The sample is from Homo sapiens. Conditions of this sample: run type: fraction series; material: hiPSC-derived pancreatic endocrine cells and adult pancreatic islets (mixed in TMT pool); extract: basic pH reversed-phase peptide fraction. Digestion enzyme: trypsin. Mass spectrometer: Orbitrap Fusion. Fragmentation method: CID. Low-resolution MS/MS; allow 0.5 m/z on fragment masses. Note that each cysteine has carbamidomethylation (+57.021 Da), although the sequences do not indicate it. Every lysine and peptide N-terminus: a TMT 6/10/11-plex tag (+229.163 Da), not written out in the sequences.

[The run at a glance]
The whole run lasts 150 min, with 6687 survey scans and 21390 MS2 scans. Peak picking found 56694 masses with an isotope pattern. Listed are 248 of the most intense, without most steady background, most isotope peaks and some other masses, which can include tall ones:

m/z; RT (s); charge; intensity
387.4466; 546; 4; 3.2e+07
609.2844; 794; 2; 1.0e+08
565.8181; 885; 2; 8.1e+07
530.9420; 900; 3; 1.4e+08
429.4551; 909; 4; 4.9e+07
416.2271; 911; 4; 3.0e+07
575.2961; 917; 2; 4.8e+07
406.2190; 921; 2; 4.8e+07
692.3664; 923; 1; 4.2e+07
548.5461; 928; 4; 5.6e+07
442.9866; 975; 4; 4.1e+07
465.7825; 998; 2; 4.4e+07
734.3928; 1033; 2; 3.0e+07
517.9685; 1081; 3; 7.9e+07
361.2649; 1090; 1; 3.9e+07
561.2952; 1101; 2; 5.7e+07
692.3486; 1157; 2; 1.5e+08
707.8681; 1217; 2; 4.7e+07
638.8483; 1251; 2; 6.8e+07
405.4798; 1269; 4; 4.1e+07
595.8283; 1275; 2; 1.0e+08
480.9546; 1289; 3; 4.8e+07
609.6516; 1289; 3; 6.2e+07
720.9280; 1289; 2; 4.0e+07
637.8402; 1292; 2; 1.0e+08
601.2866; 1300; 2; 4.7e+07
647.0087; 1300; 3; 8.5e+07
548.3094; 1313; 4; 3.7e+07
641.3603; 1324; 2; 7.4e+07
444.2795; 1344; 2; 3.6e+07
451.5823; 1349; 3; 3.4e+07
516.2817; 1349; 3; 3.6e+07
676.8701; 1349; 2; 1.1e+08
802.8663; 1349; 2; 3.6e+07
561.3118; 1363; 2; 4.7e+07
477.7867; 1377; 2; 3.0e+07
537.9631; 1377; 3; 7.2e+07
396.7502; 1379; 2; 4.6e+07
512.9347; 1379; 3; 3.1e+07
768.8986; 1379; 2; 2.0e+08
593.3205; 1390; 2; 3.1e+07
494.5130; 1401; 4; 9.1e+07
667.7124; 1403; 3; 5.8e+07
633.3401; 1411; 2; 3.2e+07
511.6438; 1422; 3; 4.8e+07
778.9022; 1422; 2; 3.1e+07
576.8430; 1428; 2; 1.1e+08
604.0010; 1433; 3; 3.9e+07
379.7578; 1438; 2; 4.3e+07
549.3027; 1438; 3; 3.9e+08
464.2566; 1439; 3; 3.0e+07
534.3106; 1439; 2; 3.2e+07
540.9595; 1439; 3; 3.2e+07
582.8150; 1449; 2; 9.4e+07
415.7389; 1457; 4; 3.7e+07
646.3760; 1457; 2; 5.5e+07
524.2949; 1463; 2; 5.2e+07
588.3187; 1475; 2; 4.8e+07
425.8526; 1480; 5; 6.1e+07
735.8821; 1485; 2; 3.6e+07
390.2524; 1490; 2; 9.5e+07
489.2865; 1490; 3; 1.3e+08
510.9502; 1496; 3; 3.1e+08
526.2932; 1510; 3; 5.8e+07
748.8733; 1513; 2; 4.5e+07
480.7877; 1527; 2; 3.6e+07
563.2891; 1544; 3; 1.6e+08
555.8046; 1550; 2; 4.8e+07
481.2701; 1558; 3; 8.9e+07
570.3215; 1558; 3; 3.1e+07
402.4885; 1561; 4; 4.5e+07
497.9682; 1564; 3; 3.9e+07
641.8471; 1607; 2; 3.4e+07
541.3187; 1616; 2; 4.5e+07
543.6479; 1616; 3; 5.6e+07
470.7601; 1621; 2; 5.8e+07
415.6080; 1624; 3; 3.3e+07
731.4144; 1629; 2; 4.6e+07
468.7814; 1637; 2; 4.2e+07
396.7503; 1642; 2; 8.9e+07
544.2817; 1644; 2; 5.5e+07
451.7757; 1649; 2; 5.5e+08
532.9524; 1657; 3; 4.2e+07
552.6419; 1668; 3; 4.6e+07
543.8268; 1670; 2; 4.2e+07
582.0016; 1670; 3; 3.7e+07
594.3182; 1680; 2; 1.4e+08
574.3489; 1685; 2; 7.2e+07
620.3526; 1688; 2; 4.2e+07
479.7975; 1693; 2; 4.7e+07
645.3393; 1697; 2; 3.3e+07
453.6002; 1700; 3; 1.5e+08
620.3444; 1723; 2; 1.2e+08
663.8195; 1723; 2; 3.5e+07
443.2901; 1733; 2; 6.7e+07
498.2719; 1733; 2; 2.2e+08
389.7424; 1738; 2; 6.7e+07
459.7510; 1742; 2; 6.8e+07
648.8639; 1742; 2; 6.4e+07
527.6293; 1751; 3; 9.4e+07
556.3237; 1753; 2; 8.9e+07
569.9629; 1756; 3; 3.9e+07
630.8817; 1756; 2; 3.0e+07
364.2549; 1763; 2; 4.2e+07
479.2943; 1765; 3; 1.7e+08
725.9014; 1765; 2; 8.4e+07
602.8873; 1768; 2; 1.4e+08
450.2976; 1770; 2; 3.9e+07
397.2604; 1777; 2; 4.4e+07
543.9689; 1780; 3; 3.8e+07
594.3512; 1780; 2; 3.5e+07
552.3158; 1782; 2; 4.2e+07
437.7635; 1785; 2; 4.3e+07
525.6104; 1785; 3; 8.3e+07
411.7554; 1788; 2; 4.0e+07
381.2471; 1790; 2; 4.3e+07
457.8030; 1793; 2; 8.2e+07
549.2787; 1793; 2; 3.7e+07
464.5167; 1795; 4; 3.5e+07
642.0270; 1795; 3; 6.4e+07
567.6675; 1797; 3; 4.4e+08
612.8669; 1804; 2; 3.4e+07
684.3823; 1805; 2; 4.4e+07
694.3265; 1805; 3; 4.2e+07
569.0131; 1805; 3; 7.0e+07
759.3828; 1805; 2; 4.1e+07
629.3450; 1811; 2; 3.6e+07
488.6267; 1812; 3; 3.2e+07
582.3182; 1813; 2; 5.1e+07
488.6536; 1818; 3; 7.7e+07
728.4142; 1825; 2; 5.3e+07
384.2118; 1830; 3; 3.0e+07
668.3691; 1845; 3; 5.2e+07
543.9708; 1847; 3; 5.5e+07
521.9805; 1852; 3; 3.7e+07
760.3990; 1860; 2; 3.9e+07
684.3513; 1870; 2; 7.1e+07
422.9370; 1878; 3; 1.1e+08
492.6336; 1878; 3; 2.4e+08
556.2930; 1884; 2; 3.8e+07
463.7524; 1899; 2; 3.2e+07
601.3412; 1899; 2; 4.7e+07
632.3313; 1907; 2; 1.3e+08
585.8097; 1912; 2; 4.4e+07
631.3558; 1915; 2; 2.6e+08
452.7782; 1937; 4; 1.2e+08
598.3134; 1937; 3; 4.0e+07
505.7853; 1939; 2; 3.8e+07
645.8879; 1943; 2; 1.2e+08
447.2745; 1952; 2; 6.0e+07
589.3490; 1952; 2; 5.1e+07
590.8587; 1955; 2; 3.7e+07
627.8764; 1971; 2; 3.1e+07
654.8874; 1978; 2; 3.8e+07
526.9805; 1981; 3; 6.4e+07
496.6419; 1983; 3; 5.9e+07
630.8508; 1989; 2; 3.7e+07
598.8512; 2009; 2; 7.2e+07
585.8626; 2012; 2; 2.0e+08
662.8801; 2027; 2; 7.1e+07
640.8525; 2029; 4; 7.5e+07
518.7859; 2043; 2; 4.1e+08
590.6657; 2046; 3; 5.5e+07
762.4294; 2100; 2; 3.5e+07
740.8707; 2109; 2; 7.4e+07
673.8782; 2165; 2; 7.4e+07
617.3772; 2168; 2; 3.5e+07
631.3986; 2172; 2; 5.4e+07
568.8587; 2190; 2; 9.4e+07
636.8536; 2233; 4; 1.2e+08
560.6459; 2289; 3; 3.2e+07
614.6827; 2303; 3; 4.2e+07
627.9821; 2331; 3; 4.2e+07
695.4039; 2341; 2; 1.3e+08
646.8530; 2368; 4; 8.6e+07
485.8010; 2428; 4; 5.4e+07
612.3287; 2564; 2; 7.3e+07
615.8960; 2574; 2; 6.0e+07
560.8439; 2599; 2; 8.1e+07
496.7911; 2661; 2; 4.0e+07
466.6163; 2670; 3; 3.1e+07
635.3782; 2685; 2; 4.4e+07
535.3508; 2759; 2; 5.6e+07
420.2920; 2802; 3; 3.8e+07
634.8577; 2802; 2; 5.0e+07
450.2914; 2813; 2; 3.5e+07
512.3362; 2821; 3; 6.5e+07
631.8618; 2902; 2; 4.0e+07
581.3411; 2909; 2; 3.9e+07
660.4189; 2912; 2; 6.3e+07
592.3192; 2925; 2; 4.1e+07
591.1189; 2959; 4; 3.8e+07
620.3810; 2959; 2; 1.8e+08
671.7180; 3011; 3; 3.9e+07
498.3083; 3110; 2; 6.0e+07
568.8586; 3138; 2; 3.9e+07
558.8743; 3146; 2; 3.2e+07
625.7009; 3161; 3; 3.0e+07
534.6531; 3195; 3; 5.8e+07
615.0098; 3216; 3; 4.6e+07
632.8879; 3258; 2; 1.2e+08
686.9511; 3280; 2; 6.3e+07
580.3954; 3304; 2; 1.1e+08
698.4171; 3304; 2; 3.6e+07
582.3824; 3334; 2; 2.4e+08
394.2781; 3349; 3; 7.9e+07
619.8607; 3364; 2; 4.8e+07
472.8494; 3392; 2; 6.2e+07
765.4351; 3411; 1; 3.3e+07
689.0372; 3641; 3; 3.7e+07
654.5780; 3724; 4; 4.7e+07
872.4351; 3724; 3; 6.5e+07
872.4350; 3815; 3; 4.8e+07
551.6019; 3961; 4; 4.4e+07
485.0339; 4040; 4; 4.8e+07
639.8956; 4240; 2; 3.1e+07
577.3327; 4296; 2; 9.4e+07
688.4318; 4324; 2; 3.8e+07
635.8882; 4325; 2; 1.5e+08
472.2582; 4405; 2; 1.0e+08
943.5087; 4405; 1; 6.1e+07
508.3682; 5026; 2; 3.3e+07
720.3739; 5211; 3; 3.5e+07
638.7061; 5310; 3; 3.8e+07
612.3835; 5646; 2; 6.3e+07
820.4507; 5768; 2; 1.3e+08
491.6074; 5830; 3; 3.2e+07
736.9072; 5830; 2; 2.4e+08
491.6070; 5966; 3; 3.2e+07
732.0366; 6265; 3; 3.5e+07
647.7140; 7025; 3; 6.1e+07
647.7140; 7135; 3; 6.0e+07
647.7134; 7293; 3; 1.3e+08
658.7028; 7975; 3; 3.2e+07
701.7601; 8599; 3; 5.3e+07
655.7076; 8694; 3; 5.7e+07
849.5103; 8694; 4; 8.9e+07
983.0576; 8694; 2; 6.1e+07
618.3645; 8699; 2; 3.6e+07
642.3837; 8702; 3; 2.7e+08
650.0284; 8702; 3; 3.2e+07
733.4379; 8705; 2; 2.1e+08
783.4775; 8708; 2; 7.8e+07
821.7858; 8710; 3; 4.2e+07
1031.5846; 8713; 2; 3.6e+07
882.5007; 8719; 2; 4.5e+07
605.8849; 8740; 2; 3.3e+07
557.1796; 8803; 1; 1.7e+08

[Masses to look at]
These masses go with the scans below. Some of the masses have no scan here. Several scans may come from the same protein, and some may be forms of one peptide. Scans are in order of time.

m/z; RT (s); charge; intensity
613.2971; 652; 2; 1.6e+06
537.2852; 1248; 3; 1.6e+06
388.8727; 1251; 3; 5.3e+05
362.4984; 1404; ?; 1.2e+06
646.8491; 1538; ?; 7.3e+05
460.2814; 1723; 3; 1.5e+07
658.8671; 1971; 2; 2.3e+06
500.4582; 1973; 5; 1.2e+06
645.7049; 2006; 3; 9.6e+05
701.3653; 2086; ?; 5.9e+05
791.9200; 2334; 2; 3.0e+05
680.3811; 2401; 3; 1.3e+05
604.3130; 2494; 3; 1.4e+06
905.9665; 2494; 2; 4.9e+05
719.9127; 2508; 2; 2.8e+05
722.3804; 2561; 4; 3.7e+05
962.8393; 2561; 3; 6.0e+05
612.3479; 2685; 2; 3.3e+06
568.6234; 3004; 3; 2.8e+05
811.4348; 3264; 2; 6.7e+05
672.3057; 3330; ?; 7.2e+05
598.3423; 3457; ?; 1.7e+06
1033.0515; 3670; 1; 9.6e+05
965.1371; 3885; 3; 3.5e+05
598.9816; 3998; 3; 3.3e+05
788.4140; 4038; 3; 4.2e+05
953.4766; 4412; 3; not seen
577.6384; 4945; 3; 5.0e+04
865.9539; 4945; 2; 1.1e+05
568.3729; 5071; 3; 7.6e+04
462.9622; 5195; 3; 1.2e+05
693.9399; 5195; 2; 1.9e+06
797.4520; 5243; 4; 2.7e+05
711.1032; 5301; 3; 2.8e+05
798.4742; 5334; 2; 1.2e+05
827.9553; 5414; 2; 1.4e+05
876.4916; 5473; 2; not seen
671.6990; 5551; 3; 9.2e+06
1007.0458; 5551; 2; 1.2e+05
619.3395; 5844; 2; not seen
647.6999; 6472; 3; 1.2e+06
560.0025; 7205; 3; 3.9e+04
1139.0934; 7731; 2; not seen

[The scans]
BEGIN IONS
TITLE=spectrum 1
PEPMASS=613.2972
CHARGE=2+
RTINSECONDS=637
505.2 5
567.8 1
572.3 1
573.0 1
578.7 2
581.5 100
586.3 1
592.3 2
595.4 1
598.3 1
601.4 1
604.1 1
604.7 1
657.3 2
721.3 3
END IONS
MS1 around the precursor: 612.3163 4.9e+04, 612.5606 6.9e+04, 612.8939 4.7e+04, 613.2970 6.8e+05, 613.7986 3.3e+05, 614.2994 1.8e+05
Assignment: CDM(ox)SALQR
Estimated confidence: 0.60
Source protein: SWI/SNF-related matrix-associated actin-dependent regulator of chromatin subfamily A member 4 (SMARCA4, P51532), if the peptide is right
Matched peaks: 505.2 -> b2

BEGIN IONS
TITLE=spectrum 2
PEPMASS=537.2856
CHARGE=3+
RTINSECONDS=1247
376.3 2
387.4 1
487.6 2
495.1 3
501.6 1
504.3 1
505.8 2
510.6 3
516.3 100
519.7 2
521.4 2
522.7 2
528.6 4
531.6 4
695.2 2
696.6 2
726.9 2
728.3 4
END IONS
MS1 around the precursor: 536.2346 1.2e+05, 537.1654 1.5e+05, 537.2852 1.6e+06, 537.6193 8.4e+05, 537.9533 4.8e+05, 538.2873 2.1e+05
Assignment: EREEM(ox)WQK
Estimated confidence: 0.90
Source protein: Serine/threonine-protein phosphatase 2A 56 kDa regulatory subunit delta isoform (PPP2R5D, Q14738)
Matched peaks: 531.6 -> precursor-H2O 3+

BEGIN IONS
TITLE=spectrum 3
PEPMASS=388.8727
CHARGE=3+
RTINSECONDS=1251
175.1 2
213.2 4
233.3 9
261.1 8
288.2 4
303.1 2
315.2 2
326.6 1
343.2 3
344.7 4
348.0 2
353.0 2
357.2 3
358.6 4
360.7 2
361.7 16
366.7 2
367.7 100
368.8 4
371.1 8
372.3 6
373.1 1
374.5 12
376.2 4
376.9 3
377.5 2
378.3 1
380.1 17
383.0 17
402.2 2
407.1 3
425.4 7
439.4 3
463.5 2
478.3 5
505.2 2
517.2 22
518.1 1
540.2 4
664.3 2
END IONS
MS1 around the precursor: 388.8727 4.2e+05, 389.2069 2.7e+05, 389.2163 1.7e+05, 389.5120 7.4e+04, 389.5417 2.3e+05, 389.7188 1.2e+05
Assignment: TFM(ox)DHLR
Estimated confidence: 0.90
Source protein: E3 ubiquitin-protein ligase UBR2 (UBR2, Q8IWV8)
Matched peaks: 175.1 -> y1, 288.2 -> y2, 425.4 -> y3, 540.2 -> y4, 478.3 -> b2, 439.4 -> b5 2+, 361.7 -> b4-H2O 2+, 303.1 -> a1, 383.0 -> precursor-H2O 3+

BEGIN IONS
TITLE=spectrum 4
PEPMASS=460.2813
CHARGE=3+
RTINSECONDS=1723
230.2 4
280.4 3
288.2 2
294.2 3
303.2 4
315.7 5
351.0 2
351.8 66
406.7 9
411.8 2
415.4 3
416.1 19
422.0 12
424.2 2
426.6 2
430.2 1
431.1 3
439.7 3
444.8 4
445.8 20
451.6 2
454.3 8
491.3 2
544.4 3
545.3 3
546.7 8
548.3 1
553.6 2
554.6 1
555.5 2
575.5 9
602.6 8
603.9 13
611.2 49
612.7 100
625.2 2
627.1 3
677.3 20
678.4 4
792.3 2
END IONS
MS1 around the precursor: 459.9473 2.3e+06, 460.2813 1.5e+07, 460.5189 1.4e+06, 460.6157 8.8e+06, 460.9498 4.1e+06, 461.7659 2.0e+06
Assignment: PARFSFRLR
Estimated confidence: 0.80
Matched peaks: 491.3 -> y7 2+, 546.7 -> b7 2+, 602.6 -> b8 2+

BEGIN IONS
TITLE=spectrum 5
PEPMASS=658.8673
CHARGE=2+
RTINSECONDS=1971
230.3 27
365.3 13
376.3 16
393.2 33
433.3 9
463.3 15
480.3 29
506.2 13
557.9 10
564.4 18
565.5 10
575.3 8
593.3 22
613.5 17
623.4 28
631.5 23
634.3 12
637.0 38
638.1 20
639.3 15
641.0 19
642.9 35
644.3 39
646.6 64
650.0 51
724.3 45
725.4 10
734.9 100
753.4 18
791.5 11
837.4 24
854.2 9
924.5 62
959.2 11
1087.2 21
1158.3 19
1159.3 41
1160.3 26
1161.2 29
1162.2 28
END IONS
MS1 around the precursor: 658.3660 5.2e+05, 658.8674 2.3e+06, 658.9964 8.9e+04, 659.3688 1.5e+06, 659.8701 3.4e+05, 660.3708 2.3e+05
Assignment: YSICTSK
Estimated confidence: 0.99
Source protein: DNA-directed RNA polymerase III subunit RPC1 (POLR3A, O14802)
Matched peaks: 376.3 -> y1, 463.3 -> y2, 564.4 -> y3, 724.3 -> y4, 837.4 -> y5, 924.5 -> y6, 393.2 -> b1, 480.3 -> b2, 593.3 -> b3, 753.4 -> b4, 575.3 -> b3-H2O, 365.3 -> a1, 650.0 -> precursor-H2O 2+, 725.4 -> y4 iso1

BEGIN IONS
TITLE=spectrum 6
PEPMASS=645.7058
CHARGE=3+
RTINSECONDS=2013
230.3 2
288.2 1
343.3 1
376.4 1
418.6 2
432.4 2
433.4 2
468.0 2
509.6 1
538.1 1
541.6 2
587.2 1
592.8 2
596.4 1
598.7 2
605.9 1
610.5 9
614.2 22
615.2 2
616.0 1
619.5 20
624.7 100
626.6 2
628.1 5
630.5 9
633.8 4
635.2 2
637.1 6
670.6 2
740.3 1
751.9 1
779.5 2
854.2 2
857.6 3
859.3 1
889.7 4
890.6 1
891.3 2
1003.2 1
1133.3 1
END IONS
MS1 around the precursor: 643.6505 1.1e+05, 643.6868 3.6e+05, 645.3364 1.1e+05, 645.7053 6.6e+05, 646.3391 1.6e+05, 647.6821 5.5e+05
Assignment: KIYAM(ox)GGGSYGK
Estimated confidence: 0.90
Source protein: Gigaxonin (GAN, Q9H2C0)
Matched peaks: 432.4 -> b3 2+, 468.0 -> b4 2+, 598.7 -> b7 2+

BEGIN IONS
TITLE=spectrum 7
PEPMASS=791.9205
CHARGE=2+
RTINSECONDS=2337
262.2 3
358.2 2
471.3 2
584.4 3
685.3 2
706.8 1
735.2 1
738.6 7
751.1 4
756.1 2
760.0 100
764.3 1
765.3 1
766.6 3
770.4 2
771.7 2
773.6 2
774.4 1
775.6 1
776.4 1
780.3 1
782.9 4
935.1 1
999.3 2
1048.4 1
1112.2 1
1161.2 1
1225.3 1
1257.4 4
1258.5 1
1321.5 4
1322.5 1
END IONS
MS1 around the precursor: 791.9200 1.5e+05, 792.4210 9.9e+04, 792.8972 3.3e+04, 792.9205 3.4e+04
Assignment: QLITVTM(ox)SSDSR
Estimated confidence: 0.90
Source protein: Pyruvate dehydrogenase protein X component, mitochondrial (PDHX, O00330)
Matched peaks: 262.2 -> y2, 999.3 -> y9, 584.4 -> b3, 685.3 -> b4, 1321.5 -> b10, 766.6 -> b5-H2O, 782.9 -> precursor-H2O 2+, 1322.5 -> b10 iso1

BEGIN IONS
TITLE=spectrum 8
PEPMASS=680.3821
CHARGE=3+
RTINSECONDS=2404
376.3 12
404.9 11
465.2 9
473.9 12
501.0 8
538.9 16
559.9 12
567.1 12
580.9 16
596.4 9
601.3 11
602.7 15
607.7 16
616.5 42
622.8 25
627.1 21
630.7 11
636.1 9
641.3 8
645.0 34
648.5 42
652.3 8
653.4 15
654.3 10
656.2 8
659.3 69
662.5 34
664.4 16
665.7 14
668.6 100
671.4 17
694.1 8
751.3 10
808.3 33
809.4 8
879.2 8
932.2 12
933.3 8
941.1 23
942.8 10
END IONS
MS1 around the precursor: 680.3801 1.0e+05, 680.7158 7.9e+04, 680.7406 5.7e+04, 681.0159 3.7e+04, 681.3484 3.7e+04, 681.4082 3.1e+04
Assignment: no reliable match

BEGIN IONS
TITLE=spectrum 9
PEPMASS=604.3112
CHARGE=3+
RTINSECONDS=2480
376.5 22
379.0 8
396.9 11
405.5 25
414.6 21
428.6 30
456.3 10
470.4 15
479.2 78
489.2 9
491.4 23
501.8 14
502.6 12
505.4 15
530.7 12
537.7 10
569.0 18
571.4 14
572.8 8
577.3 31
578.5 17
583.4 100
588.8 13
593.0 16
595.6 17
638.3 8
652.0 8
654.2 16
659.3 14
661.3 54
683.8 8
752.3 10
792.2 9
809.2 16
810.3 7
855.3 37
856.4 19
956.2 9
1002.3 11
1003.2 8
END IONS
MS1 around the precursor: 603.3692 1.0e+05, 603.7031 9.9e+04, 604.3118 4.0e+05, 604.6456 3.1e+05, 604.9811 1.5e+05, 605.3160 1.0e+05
Assignment: M(ox)QPGPVFGNM(ox)DK
Estimated confidence: 0.99
Source protein: VIP36-like protein (LMAN2L, Q9H0V9)
Matched peaks: 491.4 -> y2, 638.3 -> y3, 752.3 -> y4, 809.2 -> y5, 405.5 -> y5 2+, 479.2 -> y6 2+, 654.2 -> y10 2+, 505.4 -> b2, 659.3 -> b4, 379.0 -> b5 2+, 855.3 -> b6, 428.6 -> b6 2+, 501.8 -> b7 2+, 530.7 -> b8 2+, 661.3 -> b10 2+, 652.0 -> b10-H2O 2+, 810.3 -> y5 iso1, 856.4 -> b6 iso1

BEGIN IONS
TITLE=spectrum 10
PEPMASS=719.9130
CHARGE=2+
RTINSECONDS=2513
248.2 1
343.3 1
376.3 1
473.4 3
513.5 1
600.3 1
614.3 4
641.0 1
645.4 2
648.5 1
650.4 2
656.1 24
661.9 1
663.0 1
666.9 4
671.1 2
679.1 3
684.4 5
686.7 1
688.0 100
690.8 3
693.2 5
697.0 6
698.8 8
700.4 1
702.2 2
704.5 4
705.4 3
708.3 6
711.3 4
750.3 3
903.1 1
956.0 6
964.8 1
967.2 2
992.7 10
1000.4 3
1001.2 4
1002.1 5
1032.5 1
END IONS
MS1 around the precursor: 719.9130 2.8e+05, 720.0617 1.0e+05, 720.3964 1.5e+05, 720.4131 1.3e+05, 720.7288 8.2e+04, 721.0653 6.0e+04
Assignment: LM(ox)LQM(ox)NAK
Estimated confidence: 0.90
Source protein: M-phase phosphoprotein 6 (MPHOSPH6, Q99547)
Matched peaks: 376.3 -> y1, 708.3 -> y4, 992.7 -> b6

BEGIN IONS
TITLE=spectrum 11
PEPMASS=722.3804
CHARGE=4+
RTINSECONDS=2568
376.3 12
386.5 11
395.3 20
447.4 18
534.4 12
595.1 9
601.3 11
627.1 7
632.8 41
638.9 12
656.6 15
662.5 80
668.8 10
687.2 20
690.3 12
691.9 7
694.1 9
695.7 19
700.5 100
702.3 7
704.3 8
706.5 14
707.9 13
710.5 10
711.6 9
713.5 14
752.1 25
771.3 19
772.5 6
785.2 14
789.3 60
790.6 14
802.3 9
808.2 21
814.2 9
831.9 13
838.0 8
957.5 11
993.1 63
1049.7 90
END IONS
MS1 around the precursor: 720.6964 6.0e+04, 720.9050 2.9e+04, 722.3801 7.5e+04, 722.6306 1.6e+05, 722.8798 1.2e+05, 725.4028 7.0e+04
Assignment: SREEDQQASNQPNSIALPGTSAK
Estimated confidence: 0.90
Source protein: Developmental pluripotency-associated protein 4 (DPPA4, Q7L190)
Matched peaks: 376.3 -> y1, 447.4 -> y2, 534.4 -> y3, 789.3 -> y6, 395.3 -> y6 2+, 814.2 -> y14 2+, 752.1 -> b11 2+, 993.1 -> b16 2+, 1049.7 -> b17 2+, 713.5 -> b4-H2O

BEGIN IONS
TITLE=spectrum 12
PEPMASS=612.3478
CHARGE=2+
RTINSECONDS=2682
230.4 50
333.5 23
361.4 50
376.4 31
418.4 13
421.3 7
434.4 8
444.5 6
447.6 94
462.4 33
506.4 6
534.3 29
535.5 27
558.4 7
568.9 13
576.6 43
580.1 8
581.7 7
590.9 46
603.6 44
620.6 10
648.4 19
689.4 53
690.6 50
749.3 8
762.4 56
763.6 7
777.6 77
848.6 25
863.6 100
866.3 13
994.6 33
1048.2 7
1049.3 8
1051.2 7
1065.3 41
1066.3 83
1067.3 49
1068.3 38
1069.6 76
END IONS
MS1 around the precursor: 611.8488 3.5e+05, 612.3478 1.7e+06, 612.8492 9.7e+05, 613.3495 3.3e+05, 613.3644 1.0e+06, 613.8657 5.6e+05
Assignment: no peptide assigned

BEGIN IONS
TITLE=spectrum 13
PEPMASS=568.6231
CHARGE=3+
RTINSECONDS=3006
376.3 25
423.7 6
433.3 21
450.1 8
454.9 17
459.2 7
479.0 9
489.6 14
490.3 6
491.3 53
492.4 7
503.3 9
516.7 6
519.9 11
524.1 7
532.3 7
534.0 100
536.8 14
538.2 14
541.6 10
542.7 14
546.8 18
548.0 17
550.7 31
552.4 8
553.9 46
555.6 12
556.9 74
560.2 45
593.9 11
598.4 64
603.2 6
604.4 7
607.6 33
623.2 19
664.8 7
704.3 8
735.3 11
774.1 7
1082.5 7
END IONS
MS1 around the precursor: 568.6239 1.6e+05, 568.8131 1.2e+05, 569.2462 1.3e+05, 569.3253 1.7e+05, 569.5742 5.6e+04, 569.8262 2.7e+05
Assignment: DGM(ox)SVYDSLDK
Estimated confidence: 0.90
Source protein: Serine/threonine-protein kinase A-Raf (ARAF, P10398)
Matched peaks: 376.3 -> y1, 491.3 -> y2, 604.4 -> y3, 735.3 -> b5, 550.7 -> b8 2+, 607.6 -> b9 2+, 664.8 -> b10 2+, 1082.5 -> b8-H2O, 598.4 -> b9-H2O 2+, 492.4 -> y2 iso1

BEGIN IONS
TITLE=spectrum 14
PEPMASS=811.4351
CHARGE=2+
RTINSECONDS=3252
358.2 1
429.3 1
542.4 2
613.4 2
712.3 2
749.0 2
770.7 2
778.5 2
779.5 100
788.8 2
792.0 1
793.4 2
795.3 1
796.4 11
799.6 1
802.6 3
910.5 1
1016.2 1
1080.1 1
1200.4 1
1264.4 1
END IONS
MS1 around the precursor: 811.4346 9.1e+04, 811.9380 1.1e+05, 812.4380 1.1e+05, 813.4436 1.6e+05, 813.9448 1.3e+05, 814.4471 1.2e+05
Assignment: QALAVM(ox)SCEVLR
Estimated confidence: 0.90
Source protein: Coronin-7 (CORO7, P57737)
Matched peaks: 712.3 -> b5, 802.6 -> precursor-H2O 2+

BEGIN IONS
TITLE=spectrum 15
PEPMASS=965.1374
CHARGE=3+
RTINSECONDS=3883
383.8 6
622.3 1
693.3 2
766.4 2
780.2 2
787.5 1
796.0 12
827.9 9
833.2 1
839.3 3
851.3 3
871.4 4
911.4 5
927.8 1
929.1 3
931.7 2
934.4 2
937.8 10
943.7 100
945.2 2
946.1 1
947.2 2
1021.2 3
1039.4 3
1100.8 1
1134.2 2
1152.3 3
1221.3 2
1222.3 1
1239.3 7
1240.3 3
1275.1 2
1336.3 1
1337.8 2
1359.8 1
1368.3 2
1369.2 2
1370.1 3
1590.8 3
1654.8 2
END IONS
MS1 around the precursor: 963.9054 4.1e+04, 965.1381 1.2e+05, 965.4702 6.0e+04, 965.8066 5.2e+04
Assignment: DYNASASTISPPSSM(ox)EEDKFSR
Estimated confidence: 0.99
Source protein: Microtubule-associated protein 1B (MAP1B, P46821)
Matched peaks: 766.4 -> y4, 383.8 -> y4 2+, 1654.8 -> y12, 827.9 -> y12 2+, 871.4 -> y13 2+, 622.3 -> b3, 693.3 -> b4, 851.3 -> b6, 1039.4 -> b8, 796.0 -> y20 3+ or b14-NH3 2+

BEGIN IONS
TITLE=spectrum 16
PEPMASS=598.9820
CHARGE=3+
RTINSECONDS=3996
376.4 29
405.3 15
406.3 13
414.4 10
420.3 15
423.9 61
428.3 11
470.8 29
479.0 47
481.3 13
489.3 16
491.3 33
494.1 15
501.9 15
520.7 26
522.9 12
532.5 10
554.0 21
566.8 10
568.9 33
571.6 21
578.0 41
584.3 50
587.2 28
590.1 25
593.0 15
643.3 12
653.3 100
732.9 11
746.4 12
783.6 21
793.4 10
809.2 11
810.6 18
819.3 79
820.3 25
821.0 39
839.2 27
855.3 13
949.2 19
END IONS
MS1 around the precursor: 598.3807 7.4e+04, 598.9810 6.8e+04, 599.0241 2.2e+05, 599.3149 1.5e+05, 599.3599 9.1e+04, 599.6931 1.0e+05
Against scan 9, this peptide measures about 15.99 Da lighter. The peaks in common include scan 9's y2, y5 2+ and y6 2+. Moved by the same mass, divided by the ion's charge: that scan's b2 to 489.3, b4 to 643.3, b6 2+ to 420.3, b7 2+ to 494.1.
Assignment: MQPGPVFGNM(ox)DK
Estimated confidence: 0.70
Lower-ranked matches: M(ox)QPGPVFGNMDK (confidence 0.25)
Source protein: VIP36-like protein (LMAN2L, Q9H0V9)
Matched peaks, taking the likeliest candidate: 376.4 -> y1, 491.3 -> y2, 405.3 -> y5 2+, 479.0 -> y6 2+, 489.3 -> b2, 643.3 -> b4, 420.3 -> b6 2+, 494.1 -> b7 2+, 593.0 -> precursor-H2O 3+

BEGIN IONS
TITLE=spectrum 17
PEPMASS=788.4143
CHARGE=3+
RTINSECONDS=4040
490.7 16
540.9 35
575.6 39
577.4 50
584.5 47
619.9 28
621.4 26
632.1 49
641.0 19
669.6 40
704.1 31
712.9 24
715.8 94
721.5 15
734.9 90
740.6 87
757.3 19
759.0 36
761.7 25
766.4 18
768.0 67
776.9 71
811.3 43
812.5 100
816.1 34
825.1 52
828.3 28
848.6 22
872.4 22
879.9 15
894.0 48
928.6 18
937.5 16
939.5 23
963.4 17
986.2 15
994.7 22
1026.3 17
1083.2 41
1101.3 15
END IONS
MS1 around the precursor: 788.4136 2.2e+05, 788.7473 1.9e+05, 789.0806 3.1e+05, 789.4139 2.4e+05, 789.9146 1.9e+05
Assignment: EQLDIHDSLGSQAYSNK
Estimated confidence: 0.99
Source protein: Dystonin (DST, Q03001)
Matched peaks: 577.4 -> y3, 740.6 -> y4, 811.3 -> y5, 939.5 -> y6, 825.1 -> y13 2+, 828.3 -> b5, 540.9 -> b7 2+, 584.5 -> b8 2+, 641.0 -> b9 2+, 669.6 -> b10 2+, 712.9 -> b11 2+, 776.9 -> b12 2+, 812.5 -> b13 2+, 894.0 -> b14 2+, 994.7 -> b16 2+, 928.6 -> b15-H2O 2+, 937.5 -> b15 2+ or a6

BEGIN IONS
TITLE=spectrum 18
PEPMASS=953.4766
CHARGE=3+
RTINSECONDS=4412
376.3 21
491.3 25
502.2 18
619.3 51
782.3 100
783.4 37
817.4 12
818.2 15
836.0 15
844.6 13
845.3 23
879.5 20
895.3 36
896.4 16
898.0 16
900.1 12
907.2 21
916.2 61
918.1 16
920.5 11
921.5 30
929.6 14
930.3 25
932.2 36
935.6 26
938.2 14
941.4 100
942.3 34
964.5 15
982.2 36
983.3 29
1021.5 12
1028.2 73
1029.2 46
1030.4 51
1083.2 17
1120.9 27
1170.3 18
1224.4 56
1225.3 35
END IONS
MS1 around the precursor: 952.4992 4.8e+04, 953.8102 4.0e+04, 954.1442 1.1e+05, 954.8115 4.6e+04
Assignment: QGSPDQVSPVSEM(ox)TSTSLYQDK
Estimated confidence: 0.99
Source protein: Microtubule-associated protein 1B (MAP1B, P46821)
Matched peaks: 376.3 -> y1, 491.3 -> y2, 619.3 -> y3, 782.3 -> y4, 895.3 -> y5, 1083.2 -> y7, 818.2 -> y12 2+, 916.2 -> y14 2+, 502.2 -> b3, 941.4 -> b7, 1028.2 -> b8, 1224.4 -> b10, 845.3 -> b14 2+, 1120.9 -> b19 2+, 964.5 -> y6-H2O, 836.0 -> b14-H2O 2+, 879.5 -> b15-H2O 2+, 982.2 -> y6 or b17 2+, 783.4 -> y4 iso1, 896.4 -> y5 iso1, 942.3 -> b7 iso1, 1029.2 -> b8 iso1, 1225.3 -> b10 iso1

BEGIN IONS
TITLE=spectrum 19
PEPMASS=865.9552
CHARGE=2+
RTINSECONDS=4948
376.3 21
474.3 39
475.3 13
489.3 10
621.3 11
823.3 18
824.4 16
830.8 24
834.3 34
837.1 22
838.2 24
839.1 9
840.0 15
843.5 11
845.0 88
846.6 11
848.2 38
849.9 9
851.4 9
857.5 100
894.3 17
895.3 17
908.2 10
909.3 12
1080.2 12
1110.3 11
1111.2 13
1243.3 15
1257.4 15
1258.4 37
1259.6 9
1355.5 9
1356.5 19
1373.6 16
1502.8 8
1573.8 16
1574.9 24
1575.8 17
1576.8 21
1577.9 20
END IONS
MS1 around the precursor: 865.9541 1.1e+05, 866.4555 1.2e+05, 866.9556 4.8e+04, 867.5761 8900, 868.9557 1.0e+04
Assignment: EDFSEAGNYLK
Estimated confidence: 0.99
Source protein: Thioredoxin domain-containing protein 16 (TXNDC16, Q9P2K2)
Matched peaks: 376.3 -> y1, 489.3 -> y2, 823.3 -> y5, 894.3 -> y6, 1110.3 -> y8, 1257.4 -> y9, 474.3 -> b2, 621.3 -> b3, 837.1 -> b5, 908.2 -> b6, 1355.5 -> b10, 475.3 -> b2 iso1

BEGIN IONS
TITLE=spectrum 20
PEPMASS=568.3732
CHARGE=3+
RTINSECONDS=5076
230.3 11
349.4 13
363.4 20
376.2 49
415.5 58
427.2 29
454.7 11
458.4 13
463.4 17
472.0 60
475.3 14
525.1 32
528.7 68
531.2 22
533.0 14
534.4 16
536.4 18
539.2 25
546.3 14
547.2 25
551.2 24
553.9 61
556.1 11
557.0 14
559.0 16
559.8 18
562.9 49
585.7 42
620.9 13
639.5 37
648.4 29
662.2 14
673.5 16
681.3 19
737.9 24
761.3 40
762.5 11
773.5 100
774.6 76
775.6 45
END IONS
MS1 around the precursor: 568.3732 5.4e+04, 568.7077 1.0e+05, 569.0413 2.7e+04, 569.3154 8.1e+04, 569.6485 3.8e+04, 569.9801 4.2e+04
Assignment: IKEIINASK
Estimated confidence: 0.99
Source protein: DNA-directed RNA polymerase III subunit RPC1 (POLR3A, O14802)
Matched peaks: 376.2 -> y1, 463.4 -> y2, 534.4 -> y3, 648.4 -> y4, 761.3 -> y5, 681.3 -> y8 2+, 415.5 -> b3 2+, 472.0 -> b4 2+, 528.7 -> b5 2+, 585.7 -> b6 2+, 620.9 -> b7 2+

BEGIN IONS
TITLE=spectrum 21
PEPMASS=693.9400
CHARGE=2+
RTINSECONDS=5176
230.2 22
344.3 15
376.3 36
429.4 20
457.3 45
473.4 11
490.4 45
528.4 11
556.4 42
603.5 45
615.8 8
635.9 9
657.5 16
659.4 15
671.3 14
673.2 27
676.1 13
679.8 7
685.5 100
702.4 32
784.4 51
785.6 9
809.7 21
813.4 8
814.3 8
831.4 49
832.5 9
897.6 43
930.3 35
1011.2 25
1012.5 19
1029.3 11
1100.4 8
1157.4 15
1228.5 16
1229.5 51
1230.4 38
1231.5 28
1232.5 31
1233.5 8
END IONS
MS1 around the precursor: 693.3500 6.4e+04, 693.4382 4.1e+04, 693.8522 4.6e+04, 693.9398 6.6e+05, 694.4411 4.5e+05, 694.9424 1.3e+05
Assignment: GGLVEVINK
Estimated confidence: 0.99
Source protein: AT-rich interactive domain-containing protein 3A (ARID3A, Q99856)
Matched peaks: 376.3 -> y1, 490.4 -> y2, 603.5 -> y3, 702.4 -> y4, 831.4 -> y5, 930.3 -> y6, 1100.4 -> y8, 344.3 -> b2, 457.3 -> b3, 556.4 -> b4, 784.4 -> b6, 897.6 -> b7, 473.4 -> y2-NH3, 813.4 -> y5-H2O, 429.4 -> a3, 528.4 -> a4, 657.5 -> a5, 785.6 -> b6 iso1, 832.5 -> y5 iso1

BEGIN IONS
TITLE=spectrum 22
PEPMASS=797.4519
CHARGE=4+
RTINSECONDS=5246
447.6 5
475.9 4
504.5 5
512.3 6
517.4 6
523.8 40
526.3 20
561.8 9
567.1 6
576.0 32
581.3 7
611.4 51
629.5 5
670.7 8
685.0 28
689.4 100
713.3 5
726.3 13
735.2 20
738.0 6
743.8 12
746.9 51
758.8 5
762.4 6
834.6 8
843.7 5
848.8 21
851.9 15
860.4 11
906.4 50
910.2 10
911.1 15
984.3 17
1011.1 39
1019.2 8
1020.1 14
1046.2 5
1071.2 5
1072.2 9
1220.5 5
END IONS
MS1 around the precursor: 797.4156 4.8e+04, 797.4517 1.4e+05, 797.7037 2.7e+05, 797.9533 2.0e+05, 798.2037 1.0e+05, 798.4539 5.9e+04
Assignment: no peptide assigned

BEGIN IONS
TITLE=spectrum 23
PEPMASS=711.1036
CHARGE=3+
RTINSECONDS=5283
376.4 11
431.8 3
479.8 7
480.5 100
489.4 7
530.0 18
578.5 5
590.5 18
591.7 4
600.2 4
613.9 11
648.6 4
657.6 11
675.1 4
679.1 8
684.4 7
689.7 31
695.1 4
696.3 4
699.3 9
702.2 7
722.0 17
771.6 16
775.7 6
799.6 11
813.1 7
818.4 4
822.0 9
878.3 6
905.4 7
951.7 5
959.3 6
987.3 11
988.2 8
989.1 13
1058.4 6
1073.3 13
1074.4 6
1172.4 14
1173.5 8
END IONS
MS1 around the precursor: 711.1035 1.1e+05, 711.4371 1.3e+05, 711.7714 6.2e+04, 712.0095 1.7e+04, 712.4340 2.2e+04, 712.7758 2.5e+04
Assignment: SLKGDVPASEVTLK
Estimated confidence: 0.99
Source protein: Zinc finger protein 532 (ZNF532, Q9HCE3)
Matched peaks: 376.4 -> y1, 489.4 -> y2, 590.5 -> y3, 689.7 -> y4, 818.4 -> y5, 480.5 -> b5 2+, 530.0 -> b6 2+, 613.9 -> b8 2+, 657.6 -> b9 2+, 722.0 -> b10 2+, 771.6 -> b11 2+, 822.0 -> b12 2+, 648.6 -> b9-H2O 2+, 813.1 -> b12-H2O 2+, 591.7 -> y3 iso1

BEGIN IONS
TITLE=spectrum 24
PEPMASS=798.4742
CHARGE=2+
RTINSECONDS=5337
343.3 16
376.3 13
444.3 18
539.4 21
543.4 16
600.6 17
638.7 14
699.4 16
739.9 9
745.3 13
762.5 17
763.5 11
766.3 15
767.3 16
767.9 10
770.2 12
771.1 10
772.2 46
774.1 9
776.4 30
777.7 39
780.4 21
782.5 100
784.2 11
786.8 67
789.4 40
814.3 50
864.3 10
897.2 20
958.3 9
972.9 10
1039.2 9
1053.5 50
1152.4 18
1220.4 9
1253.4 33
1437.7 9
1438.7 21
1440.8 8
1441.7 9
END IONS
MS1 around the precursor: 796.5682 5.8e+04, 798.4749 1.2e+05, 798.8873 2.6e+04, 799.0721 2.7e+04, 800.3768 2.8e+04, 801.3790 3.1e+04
Assignment: ITVGVDGSVYK
Estimated confidence: 0.99
Source protein: Hexokinase-4 (GCK, P35557)
Matched peaks: 376.3 -> y1, 539.4 -> y2, 782.5 -> y5, 1053.5 -> y8, 1253.4 -> y10, 343.3 -> b1, 444.3 -> b2, 543.4 -> b3, 600.6 -> b4, 699.4 -> b5, 814.3 -> b6, 958.3 -> b8, 789.4 -> precursor-H2O 2+

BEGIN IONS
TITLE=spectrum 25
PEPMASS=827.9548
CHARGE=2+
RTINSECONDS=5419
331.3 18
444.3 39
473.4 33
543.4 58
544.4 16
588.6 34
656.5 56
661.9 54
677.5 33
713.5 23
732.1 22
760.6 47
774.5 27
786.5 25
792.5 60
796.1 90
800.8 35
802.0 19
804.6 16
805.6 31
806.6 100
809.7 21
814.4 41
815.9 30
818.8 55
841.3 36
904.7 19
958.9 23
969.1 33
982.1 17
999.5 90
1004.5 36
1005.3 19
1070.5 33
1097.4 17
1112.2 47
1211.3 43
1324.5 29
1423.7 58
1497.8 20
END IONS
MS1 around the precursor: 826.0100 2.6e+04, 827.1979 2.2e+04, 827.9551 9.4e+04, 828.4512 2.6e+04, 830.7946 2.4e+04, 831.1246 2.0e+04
Assignment: TIVLGTPAYYDGR
Estimated confidence: 0.99
Source protein: Ligand of Numb protein X 2 (LNX2, Q8N448)
Matched peaks: 841.3 -> y7, 999.5 -> y9, 1112.2 -> y10, 1211.3 -> y11, 1324.5 -> y12, 331.3 -> b1, 444.3 -> b2, 543.4 -> b3, 656.5 -> b4, 713.5 -> b5, 814.4 -> b6, 1423.7 -> b11, 786.5 -> a6, 818.8 -> precursor-H2O 2+, 544.4 -> b3 iso1

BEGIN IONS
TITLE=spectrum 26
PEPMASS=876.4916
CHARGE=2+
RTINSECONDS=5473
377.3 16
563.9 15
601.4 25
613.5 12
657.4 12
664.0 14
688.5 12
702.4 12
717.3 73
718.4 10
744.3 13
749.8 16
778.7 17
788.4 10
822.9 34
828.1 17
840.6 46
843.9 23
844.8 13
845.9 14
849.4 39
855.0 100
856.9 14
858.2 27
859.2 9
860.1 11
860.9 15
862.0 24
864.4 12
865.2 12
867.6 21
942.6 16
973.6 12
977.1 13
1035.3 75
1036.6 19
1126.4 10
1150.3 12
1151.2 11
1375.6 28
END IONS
Assignment: FPQN(deam)GLYTPQK
Estimated confidence: 0.99
Source protein: Phospholipid-transporting ATPase IF (ATP11B, Q9Y2G3)
Matched peaks: 601.4 -> y3, 702.4 -> y4, 865.2 -> y5, 1035.3 -> y7, 1375.6 -> y10, 688.5 -> y10 2+, 377.3 -> b1, 717.3 -> b4, 867.6 -> precursor-H2O 2+, 718.4 -> b4 iso1

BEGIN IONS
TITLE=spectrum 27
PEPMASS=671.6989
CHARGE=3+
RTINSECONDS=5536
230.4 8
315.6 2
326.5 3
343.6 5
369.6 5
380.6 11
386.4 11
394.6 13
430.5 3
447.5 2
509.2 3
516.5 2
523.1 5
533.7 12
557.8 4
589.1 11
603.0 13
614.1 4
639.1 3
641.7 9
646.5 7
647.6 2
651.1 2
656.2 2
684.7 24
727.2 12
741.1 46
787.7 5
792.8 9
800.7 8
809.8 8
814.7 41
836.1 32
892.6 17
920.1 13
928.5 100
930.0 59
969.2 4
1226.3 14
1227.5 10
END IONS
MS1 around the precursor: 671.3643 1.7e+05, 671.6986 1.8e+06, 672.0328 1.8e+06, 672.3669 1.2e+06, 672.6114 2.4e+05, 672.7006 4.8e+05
Assignment: LSKPCCYIFPGGR
Estimated confidence: 0.99
Source protein: Microtubule-associated protein 1B (MAP1B, P46821) (or a close relative)
Matched peaks: 386.4 -> y4, 533.7 -> y5, 646.5 -> y6, 809.8 -> y7, 614.1 -> y10 2+, 792.8 -> y11 2+, 836.1 -> y12 2+, 343.6 -> b1, 430.5 -> b2, 787.7 -> b3, 394.6 -> b3 2+, 523.1 -> b5 2+, 603.0 -> b6 2+, 684.7 -> b7 2+, 741.1 -> b8 2+, 814.7 -> b9 2+, 920.1 -> b12 2+, 516.5 -> y5-NH3, 647.6 -> y6 iso1

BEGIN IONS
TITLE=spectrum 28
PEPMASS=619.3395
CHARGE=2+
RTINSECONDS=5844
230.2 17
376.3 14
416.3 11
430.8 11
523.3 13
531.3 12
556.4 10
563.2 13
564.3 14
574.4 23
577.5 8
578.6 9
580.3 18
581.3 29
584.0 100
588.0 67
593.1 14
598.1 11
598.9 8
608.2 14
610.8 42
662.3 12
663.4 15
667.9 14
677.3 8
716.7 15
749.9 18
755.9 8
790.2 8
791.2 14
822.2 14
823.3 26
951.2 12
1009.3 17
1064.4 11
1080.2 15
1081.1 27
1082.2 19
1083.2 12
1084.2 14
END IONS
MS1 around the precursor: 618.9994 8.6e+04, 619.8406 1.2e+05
Assignment: WFVQCLR
Estimated confidence: 0.90
Source protein: Nucleoporin NUP188 (NUP188, Q5SRE5)
Matched peaks: 822.2 -> y6, 416.3 -> b1, 563.2 -> b2, 662.3 -> b3, 790.2 -> b4, 610.8 -> precursor-H2O 2+

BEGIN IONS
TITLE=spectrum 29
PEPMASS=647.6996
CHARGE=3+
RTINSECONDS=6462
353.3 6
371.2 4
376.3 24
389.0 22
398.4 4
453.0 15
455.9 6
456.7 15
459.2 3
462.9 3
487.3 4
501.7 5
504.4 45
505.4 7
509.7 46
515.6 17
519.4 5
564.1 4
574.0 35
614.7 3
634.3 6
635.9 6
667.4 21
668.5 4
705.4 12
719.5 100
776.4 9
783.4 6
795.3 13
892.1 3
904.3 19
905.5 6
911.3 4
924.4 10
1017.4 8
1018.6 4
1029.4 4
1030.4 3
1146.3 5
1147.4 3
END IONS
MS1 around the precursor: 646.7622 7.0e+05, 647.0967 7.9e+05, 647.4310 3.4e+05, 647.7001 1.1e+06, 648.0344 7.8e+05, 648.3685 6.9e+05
Assignment: VAAYAAQLEQYQK
Estimated confidence: 0.99
Source protein: Beta-soluble NSF attachment protein (NAPB, Q9H115)
Matched peaks: 376.3 -> y1, 504.4 -> y2, 667.4 -> y3, 795.3 -> y4, 398.4 -> y4 2+, 924.4 -> y5, 462.9 -> y5 2+, 519.4 -> y6 2+, 634.3 -> b4, 705.4 -> b5, 776.4 -> b6, 389.0 -> b6 2+, 904.3 -> b7, 453.0 -> b7 2+, 1017.4 -> b8, 509.7 -> b8 2+, 574.0 -> b9 2+, 719.5 -> b11 2+, 783.4 -> b12 2+, 487.3 -> y2-NH3, 505.4 -> y2 iso1, 668.5 -> y3 iso1

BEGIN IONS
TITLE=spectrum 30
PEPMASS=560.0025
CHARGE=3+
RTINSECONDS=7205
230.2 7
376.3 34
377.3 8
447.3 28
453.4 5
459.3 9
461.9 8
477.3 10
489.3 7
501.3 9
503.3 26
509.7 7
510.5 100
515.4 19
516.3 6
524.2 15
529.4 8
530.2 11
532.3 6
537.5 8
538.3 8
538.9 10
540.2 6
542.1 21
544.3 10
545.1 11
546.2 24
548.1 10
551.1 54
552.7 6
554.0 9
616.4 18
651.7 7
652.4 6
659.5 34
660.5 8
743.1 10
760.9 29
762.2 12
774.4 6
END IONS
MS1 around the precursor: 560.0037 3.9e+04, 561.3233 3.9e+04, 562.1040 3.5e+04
Assignment: ERFLEDLVAK
Estimated confidence: 0.99
Source protein: Uncharacterized protein C14orf119 (C14orf119, Q9NWQ9)
Matched peaks: 376.3 -> y1, 447.3 -> y2, 659.5 -> y4, 774.4 -> y5, 515.4 -> b2, 510.5 -> b6 2+, 616.4 -> b8 2+, 529.4 -> y3-NH3, 501.3 -> b6-H2O 2+, 554.0 -> precursor-H2O 3+, 377.3 -> y1 iso1, 516.3 -> b2 iso1

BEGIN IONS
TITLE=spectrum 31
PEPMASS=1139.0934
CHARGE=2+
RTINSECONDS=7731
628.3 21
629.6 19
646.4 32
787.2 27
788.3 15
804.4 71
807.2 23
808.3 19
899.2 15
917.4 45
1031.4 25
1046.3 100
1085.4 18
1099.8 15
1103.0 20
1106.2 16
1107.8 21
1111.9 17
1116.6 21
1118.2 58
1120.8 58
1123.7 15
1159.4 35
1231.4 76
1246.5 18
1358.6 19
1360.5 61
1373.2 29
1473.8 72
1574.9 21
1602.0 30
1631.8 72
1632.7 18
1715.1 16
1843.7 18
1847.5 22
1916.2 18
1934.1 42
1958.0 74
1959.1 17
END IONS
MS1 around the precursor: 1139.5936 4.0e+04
Assignment: LSSEGTLEISNIQIEDSGR
Estimated confidence: 0.99
Source protein: Leucine-rich repeat neuronal protein 1 (LRRN1, Q6UXK5)
Matched peaks: 1031.4 -> y9, 1118.2 -> y10, 1231.4 -> y11, 1360.5 -> y12, 1574.9 -> y14, 1631.8 -> y15, 646.4 -> b4, 1046.3 -> b8, 1159.4 -> b9, 1246.5 -> b10, 1602.0 -> b13, 1715.1 -> b14, 1843.7 -> b15, 628.3 -> b4-H2O, 804.4 -> b6 or y7, 899.2 -> b7-H2O or y8-H2O, 917.4 -> y8 or b7, 1473.8 -> y13 or b12, 1632.7 -> y15 iso1

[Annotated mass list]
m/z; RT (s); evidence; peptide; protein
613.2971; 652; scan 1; CDM(ox)SALQR (uncertain); SMARCA4, if the peptide is right
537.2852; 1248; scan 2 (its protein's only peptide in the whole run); EREEM(ox)WQK; PPP2R5D (rests on one peptide)
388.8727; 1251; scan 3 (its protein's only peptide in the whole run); TFM(ox)DHLR; UBR2 (rests on one peptide)
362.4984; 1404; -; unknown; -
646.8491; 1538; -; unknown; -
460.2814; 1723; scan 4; PARFSFRLR (uncertain); -
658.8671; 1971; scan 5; YSICTSK; POLR3A
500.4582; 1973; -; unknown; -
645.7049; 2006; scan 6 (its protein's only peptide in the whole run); KIYAM(ox)GGGSYGK; GAN (rests on one peptide)
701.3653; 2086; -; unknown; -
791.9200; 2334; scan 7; QLITVTM(ox)SSDSR; PDHX
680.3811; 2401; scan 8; unknown; -
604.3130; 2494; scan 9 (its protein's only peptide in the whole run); M(ox)QPGPVFGNM(ox)DK; LMAN2L (rests on one peptide)
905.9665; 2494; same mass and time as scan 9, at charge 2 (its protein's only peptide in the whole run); M(ox)QPGPVFGNM(ox)DK; LMAN2L (rests on one peptide)
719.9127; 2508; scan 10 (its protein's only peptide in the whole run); LM(ox)LQM(ox)NAK; MPHOSPH6 (rests on one peptide)
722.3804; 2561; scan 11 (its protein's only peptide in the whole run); SREEDQQASNQPNSIALPGTSAK; DPPA4 (rests on one peptide)
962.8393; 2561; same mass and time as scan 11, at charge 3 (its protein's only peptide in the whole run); SREEDQQASNQPNSIALPGTSAK; DPPA4 (rests on one peptide)
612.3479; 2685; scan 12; unknown; -
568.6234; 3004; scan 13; DGM(ox)SVYDSLDK; ARAF
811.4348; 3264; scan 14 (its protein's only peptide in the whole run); QALAVM(ox)SCEVLR; CORO7 (rests on one peptide)
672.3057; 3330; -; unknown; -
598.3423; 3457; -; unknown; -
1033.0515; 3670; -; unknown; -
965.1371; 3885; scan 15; DYNASASTISPPSSM(ox)EEDKFSR; MAP1B
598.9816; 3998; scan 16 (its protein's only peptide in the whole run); MQPGPVFGNM(ox)DK (site uncertain); LMAN2L (rests on one peptide)
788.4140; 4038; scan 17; EQLDIHDSLGSQAYSNK; DST
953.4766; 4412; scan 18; QGSPDQVSPVSEM(ox)TSTSLYQDK; MAP1B
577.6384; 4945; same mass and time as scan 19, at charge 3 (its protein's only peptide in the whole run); EDFSEAGNYLK; TXNDC16 (rests on one peptide)
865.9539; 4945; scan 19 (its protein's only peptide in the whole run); EDFSEAGNYLK; TXNDC16 (rests on one peptide)
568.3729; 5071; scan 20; IKEIINASK; POLR3A
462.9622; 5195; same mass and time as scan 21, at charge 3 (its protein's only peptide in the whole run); GGLVEVINK; ARID3A (rests on one peptide)
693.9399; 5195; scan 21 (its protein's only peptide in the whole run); GGLVEVINK; ARID3A (rests on one peptide)
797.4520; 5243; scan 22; unknown; -
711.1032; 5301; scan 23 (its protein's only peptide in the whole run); SLKGDVPASEVTLK; ZNF532 (rests on one peptide)
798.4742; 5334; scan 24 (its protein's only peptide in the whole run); ITVGVDGSVYK; GCK (rests on one peptide)
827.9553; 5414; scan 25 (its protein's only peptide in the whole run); TIVLGTPAYYDGR; LNX2 (rests on one peptide)
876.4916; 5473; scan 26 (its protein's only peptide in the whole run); FPQN(deam)GLYTPQK; ATP11B (rests on one peptide)
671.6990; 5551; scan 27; LSKPCCYIFPGGR; MAP1B (or a close relative)
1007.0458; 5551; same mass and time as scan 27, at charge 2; LSKPCCYIFPGGR; MAP1B (or a close relative)
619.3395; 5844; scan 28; WFVQCLR; NUP188
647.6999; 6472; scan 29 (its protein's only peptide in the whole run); VAAYAAQLEQYQK; NAPB (rests on one peptide)
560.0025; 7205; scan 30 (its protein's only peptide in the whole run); ERFLEDLVAK; C14orf119 (rests on one peptide)
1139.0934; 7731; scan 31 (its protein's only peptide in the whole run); LSSEGTLEISNIQIEDSGR; LRRN1 (rests on one peptide)

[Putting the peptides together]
- Scans 5 and 20: 2 peptides of DNA-directed RNA polymerase III subunit RPC1 (POLR3A, O14802). These scans cover residues 1070-1078 and 1151-1157 of its 1390 residues.
- Scans 15, 18 and 27: 3 peptides of Microtubule-associated protein 1B (MAP1B, P46821). These scans cover residues 257-269, 1199-1220 and 1436-1457 of its 2468 residues. 1 of the peptides could also come from a close relative.